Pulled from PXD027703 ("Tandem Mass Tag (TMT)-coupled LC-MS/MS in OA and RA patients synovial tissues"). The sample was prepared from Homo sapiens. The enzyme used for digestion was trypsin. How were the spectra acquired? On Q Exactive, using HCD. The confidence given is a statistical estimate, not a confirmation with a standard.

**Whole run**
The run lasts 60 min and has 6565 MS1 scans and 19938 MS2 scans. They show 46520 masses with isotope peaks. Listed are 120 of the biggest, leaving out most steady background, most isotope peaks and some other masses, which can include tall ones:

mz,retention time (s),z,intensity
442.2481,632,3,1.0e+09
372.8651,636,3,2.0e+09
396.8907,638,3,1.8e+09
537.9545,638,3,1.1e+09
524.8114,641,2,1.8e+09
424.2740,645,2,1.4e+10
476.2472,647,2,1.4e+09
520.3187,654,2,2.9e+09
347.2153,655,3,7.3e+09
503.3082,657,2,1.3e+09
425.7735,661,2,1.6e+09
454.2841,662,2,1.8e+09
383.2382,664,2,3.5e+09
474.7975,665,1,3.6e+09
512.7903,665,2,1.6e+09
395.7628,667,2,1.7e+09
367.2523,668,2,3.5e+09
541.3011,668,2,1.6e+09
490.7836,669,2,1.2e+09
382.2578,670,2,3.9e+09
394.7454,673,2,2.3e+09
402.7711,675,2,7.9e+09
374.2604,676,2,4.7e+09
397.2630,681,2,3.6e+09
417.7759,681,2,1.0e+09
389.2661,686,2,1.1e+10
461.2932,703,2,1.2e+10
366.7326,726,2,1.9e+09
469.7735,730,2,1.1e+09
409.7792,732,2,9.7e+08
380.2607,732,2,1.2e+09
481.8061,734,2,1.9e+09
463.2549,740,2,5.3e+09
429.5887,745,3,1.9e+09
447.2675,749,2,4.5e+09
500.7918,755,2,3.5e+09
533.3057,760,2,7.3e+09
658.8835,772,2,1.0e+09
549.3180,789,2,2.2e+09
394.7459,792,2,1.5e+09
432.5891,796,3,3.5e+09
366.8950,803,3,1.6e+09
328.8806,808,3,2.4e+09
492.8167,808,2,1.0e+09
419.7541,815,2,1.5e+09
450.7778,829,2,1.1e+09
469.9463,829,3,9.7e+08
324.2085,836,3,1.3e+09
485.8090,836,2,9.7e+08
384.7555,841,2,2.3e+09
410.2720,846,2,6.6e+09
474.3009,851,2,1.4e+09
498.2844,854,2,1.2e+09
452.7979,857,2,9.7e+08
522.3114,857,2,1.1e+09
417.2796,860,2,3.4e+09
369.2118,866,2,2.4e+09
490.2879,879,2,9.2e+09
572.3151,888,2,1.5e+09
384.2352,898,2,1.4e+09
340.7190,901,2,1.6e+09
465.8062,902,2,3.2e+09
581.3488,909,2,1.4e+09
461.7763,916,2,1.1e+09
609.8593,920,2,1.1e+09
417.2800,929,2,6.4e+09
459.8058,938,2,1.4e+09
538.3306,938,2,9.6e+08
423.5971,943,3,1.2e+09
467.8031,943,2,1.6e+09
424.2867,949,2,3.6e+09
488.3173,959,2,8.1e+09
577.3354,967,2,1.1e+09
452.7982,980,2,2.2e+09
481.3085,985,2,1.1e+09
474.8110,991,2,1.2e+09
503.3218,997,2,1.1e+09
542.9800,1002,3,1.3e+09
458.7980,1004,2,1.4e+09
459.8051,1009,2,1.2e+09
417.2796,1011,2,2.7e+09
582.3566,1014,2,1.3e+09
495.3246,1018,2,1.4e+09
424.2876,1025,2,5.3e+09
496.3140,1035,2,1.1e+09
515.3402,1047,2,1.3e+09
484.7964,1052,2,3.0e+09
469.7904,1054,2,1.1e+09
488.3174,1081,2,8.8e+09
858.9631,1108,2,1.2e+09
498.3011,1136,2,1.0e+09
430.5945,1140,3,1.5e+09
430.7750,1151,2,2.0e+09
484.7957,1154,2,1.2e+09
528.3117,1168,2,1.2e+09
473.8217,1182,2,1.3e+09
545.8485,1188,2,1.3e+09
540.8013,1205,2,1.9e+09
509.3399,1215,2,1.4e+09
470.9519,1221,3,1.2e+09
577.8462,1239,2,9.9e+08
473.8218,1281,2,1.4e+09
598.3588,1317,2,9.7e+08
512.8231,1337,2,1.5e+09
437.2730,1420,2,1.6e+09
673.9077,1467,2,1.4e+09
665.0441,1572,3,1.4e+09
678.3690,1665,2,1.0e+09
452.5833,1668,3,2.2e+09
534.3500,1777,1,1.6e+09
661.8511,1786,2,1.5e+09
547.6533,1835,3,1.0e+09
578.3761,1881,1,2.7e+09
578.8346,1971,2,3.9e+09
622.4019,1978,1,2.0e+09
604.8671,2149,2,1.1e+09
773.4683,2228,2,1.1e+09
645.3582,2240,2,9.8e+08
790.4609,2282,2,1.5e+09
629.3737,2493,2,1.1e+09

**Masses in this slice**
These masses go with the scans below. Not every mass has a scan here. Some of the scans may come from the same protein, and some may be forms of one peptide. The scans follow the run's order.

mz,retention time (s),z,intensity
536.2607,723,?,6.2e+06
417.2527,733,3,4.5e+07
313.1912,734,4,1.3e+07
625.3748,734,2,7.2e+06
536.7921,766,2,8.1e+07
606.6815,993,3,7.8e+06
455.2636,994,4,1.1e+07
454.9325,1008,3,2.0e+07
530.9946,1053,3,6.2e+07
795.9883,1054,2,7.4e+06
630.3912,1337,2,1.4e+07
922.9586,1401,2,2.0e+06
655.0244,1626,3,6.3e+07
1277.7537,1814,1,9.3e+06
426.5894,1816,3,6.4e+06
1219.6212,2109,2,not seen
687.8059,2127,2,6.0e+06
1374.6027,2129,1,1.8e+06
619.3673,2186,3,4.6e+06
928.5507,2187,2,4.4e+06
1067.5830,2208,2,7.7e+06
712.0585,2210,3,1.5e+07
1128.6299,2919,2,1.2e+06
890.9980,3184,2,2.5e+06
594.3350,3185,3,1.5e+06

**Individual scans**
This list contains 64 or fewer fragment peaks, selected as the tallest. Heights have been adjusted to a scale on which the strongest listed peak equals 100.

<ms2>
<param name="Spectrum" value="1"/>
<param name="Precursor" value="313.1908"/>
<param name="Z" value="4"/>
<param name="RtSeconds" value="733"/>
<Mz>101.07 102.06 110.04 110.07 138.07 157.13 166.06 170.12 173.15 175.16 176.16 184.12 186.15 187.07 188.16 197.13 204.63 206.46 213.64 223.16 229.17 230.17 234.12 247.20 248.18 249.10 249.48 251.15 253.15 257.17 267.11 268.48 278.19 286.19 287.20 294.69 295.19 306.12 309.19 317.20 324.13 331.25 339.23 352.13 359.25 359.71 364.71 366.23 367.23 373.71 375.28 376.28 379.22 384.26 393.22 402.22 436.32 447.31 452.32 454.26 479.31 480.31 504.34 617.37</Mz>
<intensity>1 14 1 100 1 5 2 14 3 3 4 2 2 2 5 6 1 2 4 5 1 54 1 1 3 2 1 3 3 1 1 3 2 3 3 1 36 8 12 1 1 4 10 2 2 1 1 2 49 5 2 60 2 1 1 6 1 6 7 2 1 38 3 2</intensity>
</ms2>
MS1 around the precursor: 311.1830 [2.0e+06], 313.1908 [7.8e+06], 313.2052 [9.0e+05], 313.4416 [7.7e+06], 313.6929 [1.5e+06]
Interpretation: [+229.1629]-HLHEGAK[+229.1629] [0.99]
Protein: Apolipoprotein L1 (APOL1, O14791) (or a close relative)
Annotation:
mz,ion
102.06,E immonium
110.07,H immonium
184.12,b1++
187.07,int. EG
206.46,b3+++
223.16,int. LH-CO
230.17,tag ion
249.10,int. HE-H2O
249.48,b4+++
251.15,int. LH
267.11,int. HE
268.48,b5+++
306.12,int. HEG-H2O
309.19,b3++
324.13,int. HEG
339.23,a1+
359.25,y1-NH3+
364.71,b4-H2O++
367.23,b1+
373.71,b4++
376.28,y1+
393.22,b5-H2O++
402.22,b5++
447.31,y2+
452.32,a2+
480.31,b2+
504.34,y3+
617.37,b3+

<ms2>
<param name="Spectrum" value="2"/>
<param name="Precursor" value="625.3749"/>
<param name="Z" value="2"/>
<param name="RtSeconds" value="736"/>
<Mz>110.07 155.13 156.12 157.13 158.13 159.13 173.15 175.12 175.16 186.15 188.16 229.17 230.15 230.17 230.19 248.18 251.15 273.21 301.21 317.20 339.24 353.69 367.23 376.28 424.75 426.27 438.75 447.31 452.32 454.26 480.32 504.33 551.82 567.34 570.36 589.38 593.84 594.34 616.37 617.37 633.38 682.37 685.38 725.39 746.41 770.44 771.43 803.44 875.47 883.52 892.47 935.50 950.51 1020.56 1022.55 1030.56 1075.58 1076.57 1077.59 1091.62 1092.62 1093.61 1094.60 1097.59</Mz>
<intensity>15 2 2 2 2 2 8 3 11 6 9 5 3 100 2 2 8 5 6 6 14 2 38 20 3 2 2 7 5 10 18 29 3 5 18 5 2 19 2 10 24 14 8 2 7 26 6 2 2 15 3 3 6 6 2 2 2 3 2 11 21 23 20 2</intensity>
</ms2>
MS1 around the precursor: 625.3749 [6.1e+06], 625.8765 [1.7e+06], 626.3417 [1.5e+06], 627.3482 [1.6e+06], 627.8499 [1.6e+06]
The same neutral mass as scan 1, at another charge and at about the same time. Shared peaks include that scan's b1+, b2+, b3+, y1+, y2+ and y3+.
Interpretation: [+229.1629]-HLHEGAK[+229.1629] [0.99]
Protein: Apolipoprotein L1 (APOL1, O14791) (or a close relative)
Annotation:
mz,ion
110.07,H immonium
230.17,tag ion
339.24,a1+
367.23,b1+
376.28,y1+
447.31,y2+
452.32,a2+
480.32,b2+
504.33,y3+
589.38,a3+
616.37,p-H2O++
617.37,b3+
633.38,y4+
746.41,b4+
770.44,y5+
803.44,b5+
883.52,y6+

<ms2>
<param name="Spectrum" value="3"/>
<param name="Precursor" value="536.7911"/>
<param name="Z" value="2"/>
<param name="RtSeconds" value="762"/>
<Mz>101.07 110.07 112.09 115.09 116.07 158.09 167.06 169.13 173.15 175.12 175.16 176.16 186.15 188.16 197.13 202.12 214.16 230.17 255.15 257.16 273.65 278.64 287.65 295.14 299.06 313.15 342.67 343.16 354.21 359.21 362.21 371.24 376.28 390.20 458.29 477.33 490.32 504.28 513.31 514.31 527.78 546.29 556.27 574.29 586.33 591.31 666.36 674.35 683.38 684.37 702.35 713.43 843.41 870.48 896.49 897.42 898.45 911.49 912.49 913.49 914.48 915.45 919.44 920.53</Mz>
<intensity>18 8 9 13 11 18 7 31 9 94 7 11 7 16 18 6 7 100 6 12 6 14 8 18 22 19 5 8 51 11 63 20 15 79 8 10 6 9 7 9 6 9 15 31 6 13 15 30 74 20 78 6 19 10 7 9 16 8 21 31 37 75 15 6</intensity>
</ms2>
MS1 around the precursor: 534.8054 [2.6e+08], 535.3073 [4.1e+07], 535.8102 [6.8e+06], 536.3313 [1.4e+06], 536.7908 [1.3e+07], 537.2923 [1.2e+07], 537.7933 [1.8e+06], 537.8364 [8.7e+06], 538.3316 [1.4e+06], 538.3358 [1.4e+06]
Interpretation: [+229.1629]-C[+57.0215]PSQPVR [0.99]
Protein: Procollagen C-endopeptidase enhancer 1 (PCOLCE, Q15113)
Annotation:
mz,ion
101.07,Q immonium
112.09,R-NH3 immonium
158.09,y1-NH3+
169.13,int. PV-CO
175.12,y1+
197.13,int. PV
230.17,tag ion
257.16,y2-NH3+
295.14,int. PSQ-H2O
313.15,int. PSQ
354.21,y3-NH3+
362.21,a1+
371.24,y3+
390.20,b1+
546.29,a3+
556.27,b3-H2O+
574.29,b3+
666.36,y6-NH3+
674.35,a4+
683.38,y6+
702.35,b4+

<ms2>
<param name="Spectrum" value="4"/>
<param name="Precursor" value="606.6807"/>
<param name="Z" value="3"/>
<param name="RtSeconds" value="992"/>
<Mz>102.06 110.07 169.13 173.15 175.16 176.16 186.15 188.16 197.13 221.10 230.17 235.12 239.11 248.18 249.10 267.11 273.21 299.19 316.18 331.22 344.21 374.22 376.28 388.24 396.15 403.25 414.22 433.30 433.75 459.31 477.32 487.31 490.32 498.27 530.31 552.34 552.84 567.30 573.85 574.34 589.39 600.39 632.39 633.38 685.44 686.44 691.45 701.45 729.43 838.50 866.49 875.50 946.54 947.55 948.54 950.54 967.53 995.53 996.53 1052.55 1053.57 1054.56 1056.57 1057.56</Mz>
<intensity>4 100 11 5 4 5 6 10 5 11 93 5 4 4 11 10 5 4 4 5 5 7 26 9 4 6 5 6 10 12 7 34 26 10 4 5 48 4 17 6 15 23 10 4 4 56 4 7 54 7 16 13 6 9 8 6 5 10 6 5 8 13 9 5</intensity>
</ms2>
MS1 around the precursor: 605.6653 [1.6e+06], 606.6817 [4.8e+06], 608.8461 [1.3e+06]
Interpretation: [+229.1629]-TGVIEHEHPVNK[+229.1629] [0.99]
Protein: Disabled homolog 2 (DAB2, P98082)
Annotation:
mz,ion
102.06,E immonium
110.07,H immonium
169.13,int. PV-CO
197.13,int. PV
230.17,tag ion
235.12,int. HP
239.11,int. EH-CO
249.10,int. EH-H2O
267.11,int. EH
331.22,b1+
376.28,y1+
388.24,b2+
396.15,int. EHE
433.75,b6++
459.31,a3+
487.31,b3+
490.32,y2+
498.27,b7++
589.39,y3+
600.39,b4+
686.44,y4+
701.45,a5+
729.43,b5+
838.50,a6+
866.49,b6+
995.53,b7+

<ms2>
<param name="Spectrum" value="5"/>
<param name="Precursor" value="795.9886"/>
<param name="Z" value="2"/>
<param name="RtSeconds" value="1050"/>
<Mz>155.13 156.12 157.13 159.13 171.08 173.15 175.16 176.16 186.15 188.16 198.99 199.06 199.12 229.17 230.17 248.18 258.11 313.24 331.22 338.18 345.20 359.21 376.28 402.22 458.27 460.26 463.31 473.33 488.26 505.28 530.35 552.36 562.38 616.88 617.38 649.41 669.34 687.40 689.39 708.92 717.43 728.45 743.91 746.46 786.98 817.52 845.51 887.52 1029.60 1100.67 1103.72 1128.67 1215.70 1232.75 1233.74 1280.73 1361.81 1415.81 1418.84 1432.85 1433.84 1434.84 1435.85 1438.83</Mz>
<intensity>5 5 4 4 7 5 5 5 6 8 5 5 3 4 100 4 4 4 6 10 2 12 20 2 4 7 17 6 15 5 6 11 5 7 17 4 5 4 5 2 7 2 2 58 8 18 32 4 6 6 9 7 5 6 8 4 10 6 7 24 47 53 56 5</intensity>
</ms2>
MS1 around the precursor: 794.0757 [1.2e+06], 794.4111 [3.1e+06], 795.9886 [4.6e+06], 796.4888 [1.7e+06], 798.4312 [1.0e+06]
Interpretation: [+229.1629]-EEK[+229.1629]PSVSK[+229.1629] [0.99]
Protein: Band 4.1-like protein 2 (EPB41L2, O43491)
Annotation:
mz,ion
230.17,tag ion
331.22,a1+
359.21,b1+
376.28,y1+
460.26,a2+
463.31,y2+
488.26,b2+
552.36,y6++
562.38,y3+
616.88,y7++
649.41,y4+
728.45,y5-H2O+
746.46,y5+
786.98,p-H2O++
817.52,a3+
845.51,b3+
1029.60,b5+
1100.67,a6+
1103.72,y6+
1128.67,b6+
1215.70,b7+

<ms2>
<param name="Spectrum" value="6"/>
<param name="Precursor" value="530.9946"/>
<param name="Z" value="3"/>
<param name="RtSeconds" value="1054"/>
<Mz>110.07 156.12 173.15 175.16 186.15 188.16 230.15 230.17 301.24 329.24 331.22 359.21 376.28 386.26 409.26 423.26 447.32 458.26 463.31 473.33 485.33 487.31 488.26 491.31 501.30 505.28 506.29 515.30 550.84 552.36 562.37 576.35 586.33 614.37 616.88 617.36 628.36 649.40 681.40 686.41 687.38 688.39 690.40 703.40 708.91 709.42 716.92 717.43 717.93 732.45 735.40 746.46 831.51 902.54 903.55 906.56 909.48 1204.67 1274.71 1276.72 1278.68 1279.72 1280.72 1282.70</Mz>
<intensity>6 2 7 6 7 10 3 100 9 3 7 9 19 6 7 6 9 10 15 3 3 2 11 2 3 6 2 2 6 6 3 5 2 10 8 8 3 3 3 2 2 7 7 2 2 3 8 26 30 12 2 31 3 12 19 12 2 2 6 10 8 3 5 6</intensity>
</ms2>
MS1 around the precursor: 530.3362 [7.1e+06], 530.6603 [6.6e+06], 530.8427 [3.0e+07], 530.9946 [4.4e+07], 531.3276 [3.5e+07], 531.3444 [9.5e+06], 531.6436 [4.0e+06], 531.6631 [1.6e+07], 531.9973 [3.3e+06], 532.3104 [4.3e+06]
The same neutral mass as scan 5, in a different charge state and at about the same time. The peaks in common include scan 5's b2+, y1+, y2+, y3+, y4+, y5+, y6++ and y7++.
Interpretation: [+229.1629]-EEK[+229.1629]PSVSK[+229.1629] [0.99]
Protein: Band 4.1-like protein 2 (EPB41L2, O43491)
Annotation:
mz,ion
230.17,tag ion
331.22,a1+
359.21,b1+
376.28,y1+
423.26,b3++
463.31,y2+
488.26,b2+
506.29,b5-H2O++
515.30,b5++
552.36,y6++
562.37,y3+
616.88,y7++
649.40,y4+
746.46,y5+

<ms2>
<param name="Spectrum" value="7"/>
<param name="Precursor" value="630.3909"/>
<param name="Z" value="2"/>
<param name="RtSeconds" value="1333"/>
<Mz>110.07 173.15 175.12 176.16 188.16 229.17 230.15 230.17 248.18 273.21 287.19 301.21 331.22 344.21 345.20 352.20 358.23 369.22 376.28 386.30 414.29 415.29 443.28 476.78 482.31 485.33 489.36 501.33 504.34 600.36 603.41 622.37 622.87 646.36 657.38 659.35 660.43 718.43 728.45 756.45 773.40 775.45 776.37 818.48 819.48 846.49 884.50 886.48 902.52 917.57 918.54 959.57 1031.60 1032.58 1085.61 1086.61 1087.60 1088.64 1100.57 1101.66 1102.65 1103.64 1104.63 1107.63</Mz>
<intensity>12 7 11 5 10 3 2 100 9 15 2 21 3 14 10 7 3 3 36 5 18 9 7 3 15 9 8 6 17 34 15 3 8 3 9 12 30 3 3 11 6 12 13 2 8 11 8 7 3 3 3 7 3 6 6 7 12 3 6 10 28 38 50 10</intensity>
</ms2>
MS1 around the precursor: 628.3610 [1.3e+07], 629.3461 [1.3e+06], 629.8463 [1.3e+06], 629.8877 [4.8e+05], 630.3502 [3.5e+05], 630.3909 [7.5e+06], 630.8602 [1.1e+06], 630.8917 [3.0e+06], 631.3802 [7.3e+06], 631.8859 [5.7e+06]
Interpretation: [+229.1629]-ALADGVQK[+229.1629] [0.99]
Protein: Apolipoprotein L1 (APOL1, O14791)
Annotation:
mz,ion
230.17,tag ion
273.21,a1+
301.21,b1+
376.28,y1+
386.30,a2+
414.29,b2+
485.33,b3+
504.34,y2+
600.36,b4+
603.41,y3+
657.38,b5+
660.43,y4+
756.45,b6+
775.45,y5+
846.49,y6+
884.50,b7+
959.57,y7+

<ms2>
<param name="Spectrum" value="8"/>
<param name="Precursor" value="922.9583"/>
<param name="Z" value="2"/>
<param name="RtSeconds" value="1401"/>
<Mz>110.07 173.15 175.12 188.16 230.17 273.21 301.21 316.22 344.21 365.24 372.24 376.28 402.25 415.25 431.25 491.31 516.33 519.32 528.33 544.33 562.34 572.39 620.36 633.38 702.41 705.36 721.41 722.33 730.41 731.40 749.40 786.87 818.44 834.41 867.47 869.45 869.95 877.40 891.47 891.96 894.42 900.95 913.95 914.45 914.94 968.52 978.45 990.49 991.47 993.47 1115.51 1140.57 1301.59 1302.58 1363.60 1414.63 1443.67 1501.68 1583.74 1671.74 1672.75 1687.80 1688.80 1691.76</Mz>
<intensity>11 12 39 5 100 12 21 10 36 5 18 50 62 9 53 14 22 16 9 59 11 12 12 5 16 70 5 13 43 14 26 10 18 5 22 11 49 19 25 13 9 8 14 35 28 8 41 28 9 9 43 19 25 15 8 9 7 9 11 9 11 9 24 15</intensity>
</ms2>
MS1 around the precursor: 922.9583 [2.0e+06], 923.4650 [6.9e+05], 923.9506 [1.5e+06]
Interpretation: [+229.1629]-NSLWHTGDTSDQVR [0.99]
Protein: Thrombospondin-4 (THBS4, P35443)
Annotation:
mz,ion
110.07,H immonium
175.12,y1+
230.17,tag ion
316.22,a1+
344.21,b1+
402.25,y3+
431.25,b2+
516.33,a3+
544.33,b3+
702.41,a4+
705.36,y6+
722.33,b11++
730.41,b4+
867.47,b5+
877.40,y8+
913.95,p-H2O++
914.45,p-NH3++
968.52,b6+
978.45,y9+
1115.51,y10+
1140.57,b8+
1301.59,y11+
1443.67,b11+

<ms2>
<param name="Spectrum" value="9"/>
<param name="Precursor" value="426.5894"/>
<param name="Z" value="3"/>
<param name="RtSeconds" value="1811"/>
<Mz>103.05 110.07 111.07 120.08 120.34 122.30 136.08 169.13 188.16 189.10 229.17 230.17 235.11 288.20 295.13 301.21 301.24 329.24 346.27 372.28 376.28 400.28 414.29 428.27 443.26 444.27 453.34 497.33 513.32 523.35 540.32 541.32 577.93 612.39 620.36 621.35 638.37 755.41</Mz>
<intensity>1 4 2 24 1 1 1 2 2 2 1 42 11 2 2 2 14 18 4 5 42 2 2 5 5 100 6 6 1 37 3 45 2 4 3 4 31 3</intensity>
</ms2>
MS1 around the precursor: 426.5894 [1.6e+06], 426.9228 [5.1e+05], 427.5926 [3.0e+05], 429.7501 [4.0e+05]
Interpretation: [+229.1629]-VAPEEFK[+229.1629] [0.95]
Protein: Cysteine-rich hydrophobic domain-containing protein 1 (CHIC1, Q5VXU3) (or a close relative)
Annotation:
mz,ion
120.08,F immonium
230.17,tag ion
301.24,a1+
329.24,b1+
372.28,a2+
376.28,y1+
400.28,b2+
497.33,b3+
523.35,y2+
755.41,b5+

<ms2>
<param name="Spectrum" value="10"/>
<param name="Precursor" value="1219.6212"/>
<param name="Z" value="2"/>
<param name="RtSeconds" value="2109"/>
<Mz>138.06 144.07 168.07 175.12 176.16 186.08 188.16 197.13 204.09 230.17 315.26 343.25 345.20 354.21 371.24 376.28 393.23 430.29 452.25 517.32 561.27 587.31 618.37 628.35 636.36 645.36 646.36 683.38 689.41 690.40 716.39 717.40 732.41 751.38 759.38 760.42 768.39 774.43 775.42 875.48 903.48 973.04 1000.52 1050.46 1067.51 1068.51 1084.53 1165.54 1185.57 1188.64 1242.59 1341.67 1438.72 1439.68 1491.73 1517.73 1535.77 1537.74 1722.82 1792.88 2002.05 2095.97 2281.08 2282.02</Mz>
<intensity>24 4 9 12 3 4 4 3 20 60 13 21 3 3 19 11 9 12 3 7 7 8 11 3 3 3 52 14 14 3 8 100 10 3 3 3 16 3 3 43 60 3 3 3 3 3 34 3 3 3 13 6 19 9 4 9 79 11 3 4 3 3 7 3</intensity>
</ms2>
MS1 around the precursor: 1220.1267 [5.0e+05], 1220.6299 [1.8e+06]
Interpretation: [+229.1629]-ISSEAWPPVGTPPSSESEPVR [0.99]
Protein: Hematopoietic lineage cell-specific protein (HCLS1, P14317)
Annotation:
mz,ion
175.12,y1+
197.13,int. PV
230.17,tag ion
315.26,a1+
343.25,b1+
354.21,y3-NH3+
371.24,y3+
430.29,b2+
452.25,int. PPVGT
517.32,b3+
587.31,y5+
618.37,a4+
628.35,b4-H2O+
646.36,b4+
689.41,a5+
717.40,b5+
759.38,y15-H2O++
768.39,y15++
875.48,a6+
903.48,b6+
1000.52,b7+
1067.51,y10-NH3+
1068.51,y10-NH3+ isotope
1084.53,y10+
1185.57,y11+
1242.59,y12+
1341.67,y13+
1438.72,y14+
1535.77,y15+
1792.88,y17+
2095.97,y20+

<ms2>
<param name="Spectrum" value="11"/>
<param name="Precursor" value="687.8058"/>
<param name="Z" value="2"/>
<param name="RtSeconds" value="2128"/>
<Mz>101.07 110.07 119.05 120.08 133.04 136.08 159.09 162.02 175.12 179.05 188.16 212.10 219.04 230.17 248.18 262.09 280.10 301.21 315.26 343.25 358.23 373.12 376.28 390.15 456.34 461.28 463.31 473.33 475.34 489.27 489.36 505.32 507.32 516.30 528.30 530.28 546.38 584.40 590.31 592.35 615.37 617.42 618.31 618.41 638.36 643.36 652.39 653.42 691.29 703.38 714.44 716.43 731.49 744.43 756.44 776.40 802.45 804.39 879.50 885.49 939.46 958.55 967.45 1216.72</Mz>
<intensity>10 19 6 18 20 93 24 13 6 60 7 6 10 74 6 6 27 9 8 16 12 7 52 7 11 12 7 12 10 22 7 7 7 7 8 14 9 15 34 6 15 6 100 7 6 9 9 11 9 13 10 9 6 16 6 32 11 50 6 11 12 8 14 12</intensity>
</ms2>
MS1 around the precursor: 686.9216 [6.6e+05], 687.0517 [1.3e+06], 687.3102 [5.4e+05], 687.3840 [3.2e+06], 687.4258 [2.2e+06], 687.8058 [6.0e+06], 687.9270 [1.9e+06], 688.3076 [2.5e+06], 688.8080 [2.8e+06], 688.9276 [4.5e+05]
Interpretation: [+229.1629]-AGMEWYQTC[+57.0215] [0.99]
Protein: Dermatopontin (DPT, Q07507)
Annotation:
mz,ion
101.07,Q immonium
133.04,C(cam) immonium
136.08,Y immonium
159.09,W immonium
179.05,y1+
230.17,tag ion
262.09,y2-H2O+
280.10,y2+
301.21,b1+
358.23,b2+
390.15,y3-H2O+
461.28,a3+
489.27,b3+
590.31,a4+
618.31,b4+
776.40,a5+
804.39,b5+
939.46,a6+
967.45,b6+

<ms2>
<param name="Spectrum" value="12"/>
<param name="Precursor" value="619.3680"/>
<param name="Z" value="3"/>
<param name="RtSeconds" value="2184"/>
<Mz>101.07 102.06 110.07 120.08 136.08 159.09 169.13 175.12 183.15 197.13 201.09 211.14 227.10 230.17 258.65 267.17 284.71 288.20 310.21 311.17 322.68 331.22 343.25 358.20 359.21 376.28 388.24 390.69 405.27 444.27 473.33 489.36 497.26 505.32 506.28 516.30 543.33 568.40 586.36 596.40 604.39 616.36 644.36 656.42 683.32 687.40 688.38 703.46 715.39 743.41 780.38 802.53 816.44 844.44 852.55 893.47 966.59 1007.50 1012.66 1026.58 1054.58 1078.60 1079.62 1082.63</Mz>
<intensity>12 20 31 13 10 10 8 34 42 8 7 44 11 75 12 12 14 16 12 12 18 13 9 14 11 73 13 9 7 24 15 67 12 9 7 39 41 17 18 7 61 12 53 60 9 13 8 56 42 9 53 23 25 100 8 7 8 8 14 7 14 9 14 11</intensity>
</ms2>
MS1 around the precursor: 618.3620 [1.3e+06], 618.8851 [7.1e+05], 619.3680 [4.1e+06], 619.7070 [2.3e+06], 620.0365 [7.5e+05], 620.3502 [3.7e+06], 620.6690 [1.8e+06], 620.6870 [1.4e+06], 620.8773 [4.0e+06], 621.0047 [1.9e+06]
Interpretation: [+229.1629]-TGQQAEPLVVDLK[+229.1629] [0.99]
Protein: Disabled homolog 2 (DAB2, P98082)
Annotation:
mz,ion
101.07,Q immonium
102.06,E immonium
230.17,tag ion
310.21,int. PLV
331.22,b1+
376.28,y1+
388.24,b2+
489.36,y2+
516.30,b3+
604.39,y3+
616.36,a4+
644.36,b4+
687.40,a5+
703.46,y4+
715.39,b5+
802.53,y5+
816.44,a6+
844.44,b6+
1012.66,y7+
1026.58,a8+
1054.58,b8+

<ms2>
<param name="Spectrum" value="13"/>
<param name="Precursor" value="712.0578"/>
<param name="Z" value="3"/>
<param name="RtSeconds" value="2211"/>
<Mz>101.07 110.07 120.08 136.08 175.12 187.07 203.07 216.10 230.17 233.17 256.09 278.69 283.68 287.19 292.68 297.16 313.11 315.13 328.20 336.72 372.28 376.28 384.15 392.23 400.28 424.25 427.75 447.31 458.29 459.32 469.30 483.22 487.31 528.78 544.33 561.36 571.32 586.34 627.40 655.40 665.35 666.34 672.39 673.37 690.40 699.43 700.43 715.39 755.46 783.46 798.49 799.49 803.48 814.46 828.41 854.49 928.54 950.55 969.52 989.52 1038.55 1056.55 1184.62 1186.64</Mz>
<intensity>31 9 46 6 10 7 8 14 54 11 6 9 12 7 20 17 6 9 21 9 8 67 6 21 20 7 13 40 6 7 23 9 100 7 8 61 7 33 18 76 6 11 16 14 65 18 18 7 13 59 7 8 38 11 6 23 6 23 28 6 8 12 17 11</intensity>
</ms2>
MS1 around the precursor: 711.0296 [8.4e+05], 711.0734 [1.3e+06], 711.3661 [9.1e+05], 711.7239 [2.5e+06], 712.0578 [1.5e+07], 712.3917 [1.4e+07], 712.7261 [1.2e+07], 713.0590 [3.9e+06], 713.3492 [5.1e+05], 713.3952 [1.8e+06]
Interpretation: [+229.1629]-GLSPAQADSQFLENAK[+229.1629] [0.99]
Protein: Band 4.1-like protein 2 (EPB41L2, O43491)
Annotation:
mz,ion
101.07,Q immonium
120.08,F immonium
187.07,int. AD
203.07,int. DS
216.10,int. SQ
230.17,tag ion
287.19,b1+
297.16,int. PAQ
315.13,int. QAD
372.28,a2+
376.28,y1+
400.28,b2+
447.31,y2+
459.32,a3+
469.30,b3-H2O+
483.22,int. PAQAD
487.31,b3+
544.33,y3-NH3+
561.36,y3+
627.40,a5+
655.40,b5+
672.39,y4-H2O+
673.37,y4-NH3+
690.40,y4+
755.46,a6+
783.46,b6+
803.48,y5+
854.49,b7+
950.55,y6+
969.52,b8+
1038.55,b9-H2O+
1056.55,b9+
1184.62,b10+

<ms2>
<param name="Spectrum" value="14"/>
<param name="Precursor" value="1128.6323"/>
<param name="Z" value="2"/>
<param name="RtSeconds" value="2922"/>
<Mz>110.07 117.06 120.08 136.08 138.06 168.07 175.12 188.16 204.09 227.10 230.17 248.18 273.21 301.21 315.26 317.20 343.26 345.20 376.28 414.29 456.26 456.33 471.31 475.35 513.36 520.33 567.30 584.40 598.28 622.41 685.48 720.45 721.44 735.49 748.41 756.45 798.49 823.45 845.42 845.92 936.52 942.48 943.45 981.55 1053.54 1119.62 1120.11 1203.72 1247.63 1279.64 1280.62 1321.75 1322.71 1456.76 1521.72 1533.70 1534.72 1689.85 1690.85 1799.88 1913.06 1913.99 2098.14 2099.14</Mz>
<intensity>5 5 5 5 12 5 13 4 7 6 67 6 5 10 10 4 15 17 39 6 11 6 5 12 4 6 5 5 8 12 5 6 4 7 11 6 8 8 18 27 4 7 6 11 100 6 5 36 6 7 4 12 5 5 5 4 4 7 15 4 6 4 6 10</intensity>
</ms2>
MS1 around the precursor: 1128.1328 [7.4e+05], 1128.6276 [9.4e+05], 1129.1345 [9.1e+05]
Interpretation: [+42.0106]-SGLRPGTQVDPEIELFVK[+229.1629] [0.90]
Protein: Chloride intracellular channel protein 2 (CLIC2, O15247)
Annotation:
mz,ion
120.08,F immonium
230.17,tag ion
376.28,y1+
456.26,b4+
475.35,y2+
598.28,int. PGTQVD
622.41,y3+
735.49,y4+
1053.54,b10+
1119.62,p-H2O++
1120.11,p-NH3++
1203.72,y8+
1279.64,b12+

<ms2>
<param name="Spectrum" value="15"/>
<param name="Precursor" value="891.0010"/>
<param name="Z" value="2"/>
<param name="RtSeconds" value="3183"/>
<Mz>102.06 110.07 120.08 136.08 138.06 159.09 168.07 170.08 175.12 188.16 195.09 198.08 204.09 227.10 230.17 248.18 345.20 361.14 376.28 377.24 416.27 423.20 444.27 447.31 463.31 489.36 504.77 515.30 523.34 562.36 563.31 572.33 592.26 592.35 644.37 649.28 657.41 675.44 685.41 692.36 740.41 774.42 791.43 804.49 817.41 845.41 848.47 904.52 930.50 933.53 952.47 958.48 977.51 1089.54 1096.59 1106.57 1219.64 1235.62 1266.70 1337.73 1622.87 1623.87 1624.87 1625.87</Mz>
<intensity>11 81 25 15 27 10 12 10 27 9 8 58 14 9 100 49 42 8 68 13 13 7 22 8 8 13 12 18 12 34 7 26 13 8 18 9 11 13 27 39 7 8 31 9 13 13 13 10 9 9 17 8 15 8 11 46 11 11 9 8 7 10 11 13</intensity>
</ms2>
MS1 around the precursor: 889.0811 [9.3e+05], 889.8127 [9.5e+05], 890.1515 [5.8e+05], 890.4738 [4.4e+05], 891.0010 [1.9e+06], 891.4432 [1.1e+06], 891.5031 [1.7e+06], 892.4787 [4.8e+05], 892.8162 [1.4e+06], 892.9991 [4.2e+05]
Interpretation: [+229.1629]-DVAGLYEEIWK[+229.1629] [0.99]
Protein: MAM domain-containing protein 2 (MAMDC2, Q7Z304)
Annotation:
mz,ion
102.06,E immonium
136.08,Y immonium
159.09,W immonium
230.17,tag ion
345.20,b1+
376.28,y1+
416.27,a2+
444.27,b2+
515.30,b3+
562.36,y2+
572.33,b4+
657.41,a5+
675.44,y3+
685.41,b5+
804.49,y4+
848.47,b6+
933.53,y5+
977.51,b7+
1096.59,y6+
1106.57,b8+
1219.64,b9+
1266.70,y8+
1337.73,y9+

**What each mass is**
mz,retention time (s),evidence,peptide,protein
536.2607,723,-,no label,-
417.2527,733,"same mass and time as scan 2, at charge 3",[+229.1629]-HLHEGAK[+229.1629],APOL1 (or a close relative)
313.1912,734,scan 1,[+229.1629]-HLHEGAK[+229.1629],APOL1 (or a close relative)
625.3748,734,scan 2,[+229.1629]-HLHEGAK[+229.1629],APOL1 (or a close relative)
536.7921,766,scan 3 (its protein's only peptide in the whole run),[+229.1629]-C[+57.0215]PSQPVR,PCOLCE (rests on one peptide)
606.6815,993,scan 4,[+229.1629]-TGVIEHEHPVNK[+229.1629],DAB2
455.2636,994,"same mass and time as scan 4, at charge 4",[+229.1629]-TGVIEHEHPVNK[+229.1629],DAB2
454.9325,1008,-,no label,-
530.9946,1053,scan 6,[+229.1629]-EEK[+229.1629]PSVSK[+229.1629],EPB41L2
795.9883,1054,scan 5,[+229.1629]-EEK[+229.1629]PSVSK[+229.1629],EPB41L2
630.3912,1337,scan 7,[+229.1629]-ALADGVQK[+229.1629],APOL1
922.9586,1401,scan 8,[+229.1629]-NSLWHTGDTSDQVR,THBS4
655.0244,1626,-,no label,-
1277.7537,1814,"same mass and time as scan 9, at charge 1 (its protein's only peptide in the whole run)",[+229.1629]-VAPEEFK[+229.1629],CHIC1 (or a close relative) (rests on one peptide)
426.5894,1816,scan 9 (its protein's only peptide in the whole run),[+229.1629]-VAPEEFK[+229.1629],CHIC1 (or a close relative) (rests on one peptide)
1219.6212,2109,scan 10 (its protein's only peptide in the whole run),[+229.1629]-ISSEAWPPVGTPPSSESEPVR,HCLS1 (rests on one peptide)
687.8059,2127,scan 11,[+229.1629]-AGMEWYQTC[+57.0215],DPT
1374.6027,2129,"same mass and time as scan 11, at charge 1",[+229.1629]-AGMEWYQTC[+57.0215],DPT
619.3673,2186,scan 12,[+229.1629]-TGQQAEPLVVDLK[+229.1629],DAB2
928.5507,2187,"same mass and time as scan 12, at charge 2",[+229.1629]-TGQQAEPLVVDLK[+229.1629],DAB2
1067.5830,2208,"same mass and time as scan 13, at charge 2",[+229.1629]-GLSPAQADSQFLENAK[+229.1629],EPB41L2
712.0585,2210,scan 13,[+229.1629]-GLSPAQADSQFLENAK[+229.1629],EPB41L2
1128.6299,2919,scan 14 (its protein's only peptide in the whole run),[+42.0106]-SGLRPGTQVDPEIELFVK[+229.1629],CLIC2 (rests on one peptide)
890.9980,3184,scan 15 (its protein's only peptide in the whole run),[+229.1629]-DVAGLYEEIWK[+229.1629],MAMDC2 (rests on one peptide)
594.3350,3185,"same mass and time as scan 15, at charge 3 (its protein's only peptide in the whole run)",[+229.1629]-DVAGLYEEIWK[+229.1629],MAMDC2 (rests on one peptide)

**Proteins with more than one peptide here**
- Scans 1, 2 and 7: 2 peptides of Apolipoprotein L1 (APOL1, O14791). These scans cover residues 160-167 and 358-364 of its 398 residues. 1 of the peptides could also come from a close relative.
- Scans 4 and 12: 2 peptides of Disabled homolog 2 (DAB2, P98082). These scans cover residues 109-120 and 151-163 of its 770 residues.
- Scans 5, 6 and 13: 2 peptides of Band 4.1-like protein 2 (EPB41L2, O43491). These scans cover residues 145-152 and 384-399 of its 1005 residues.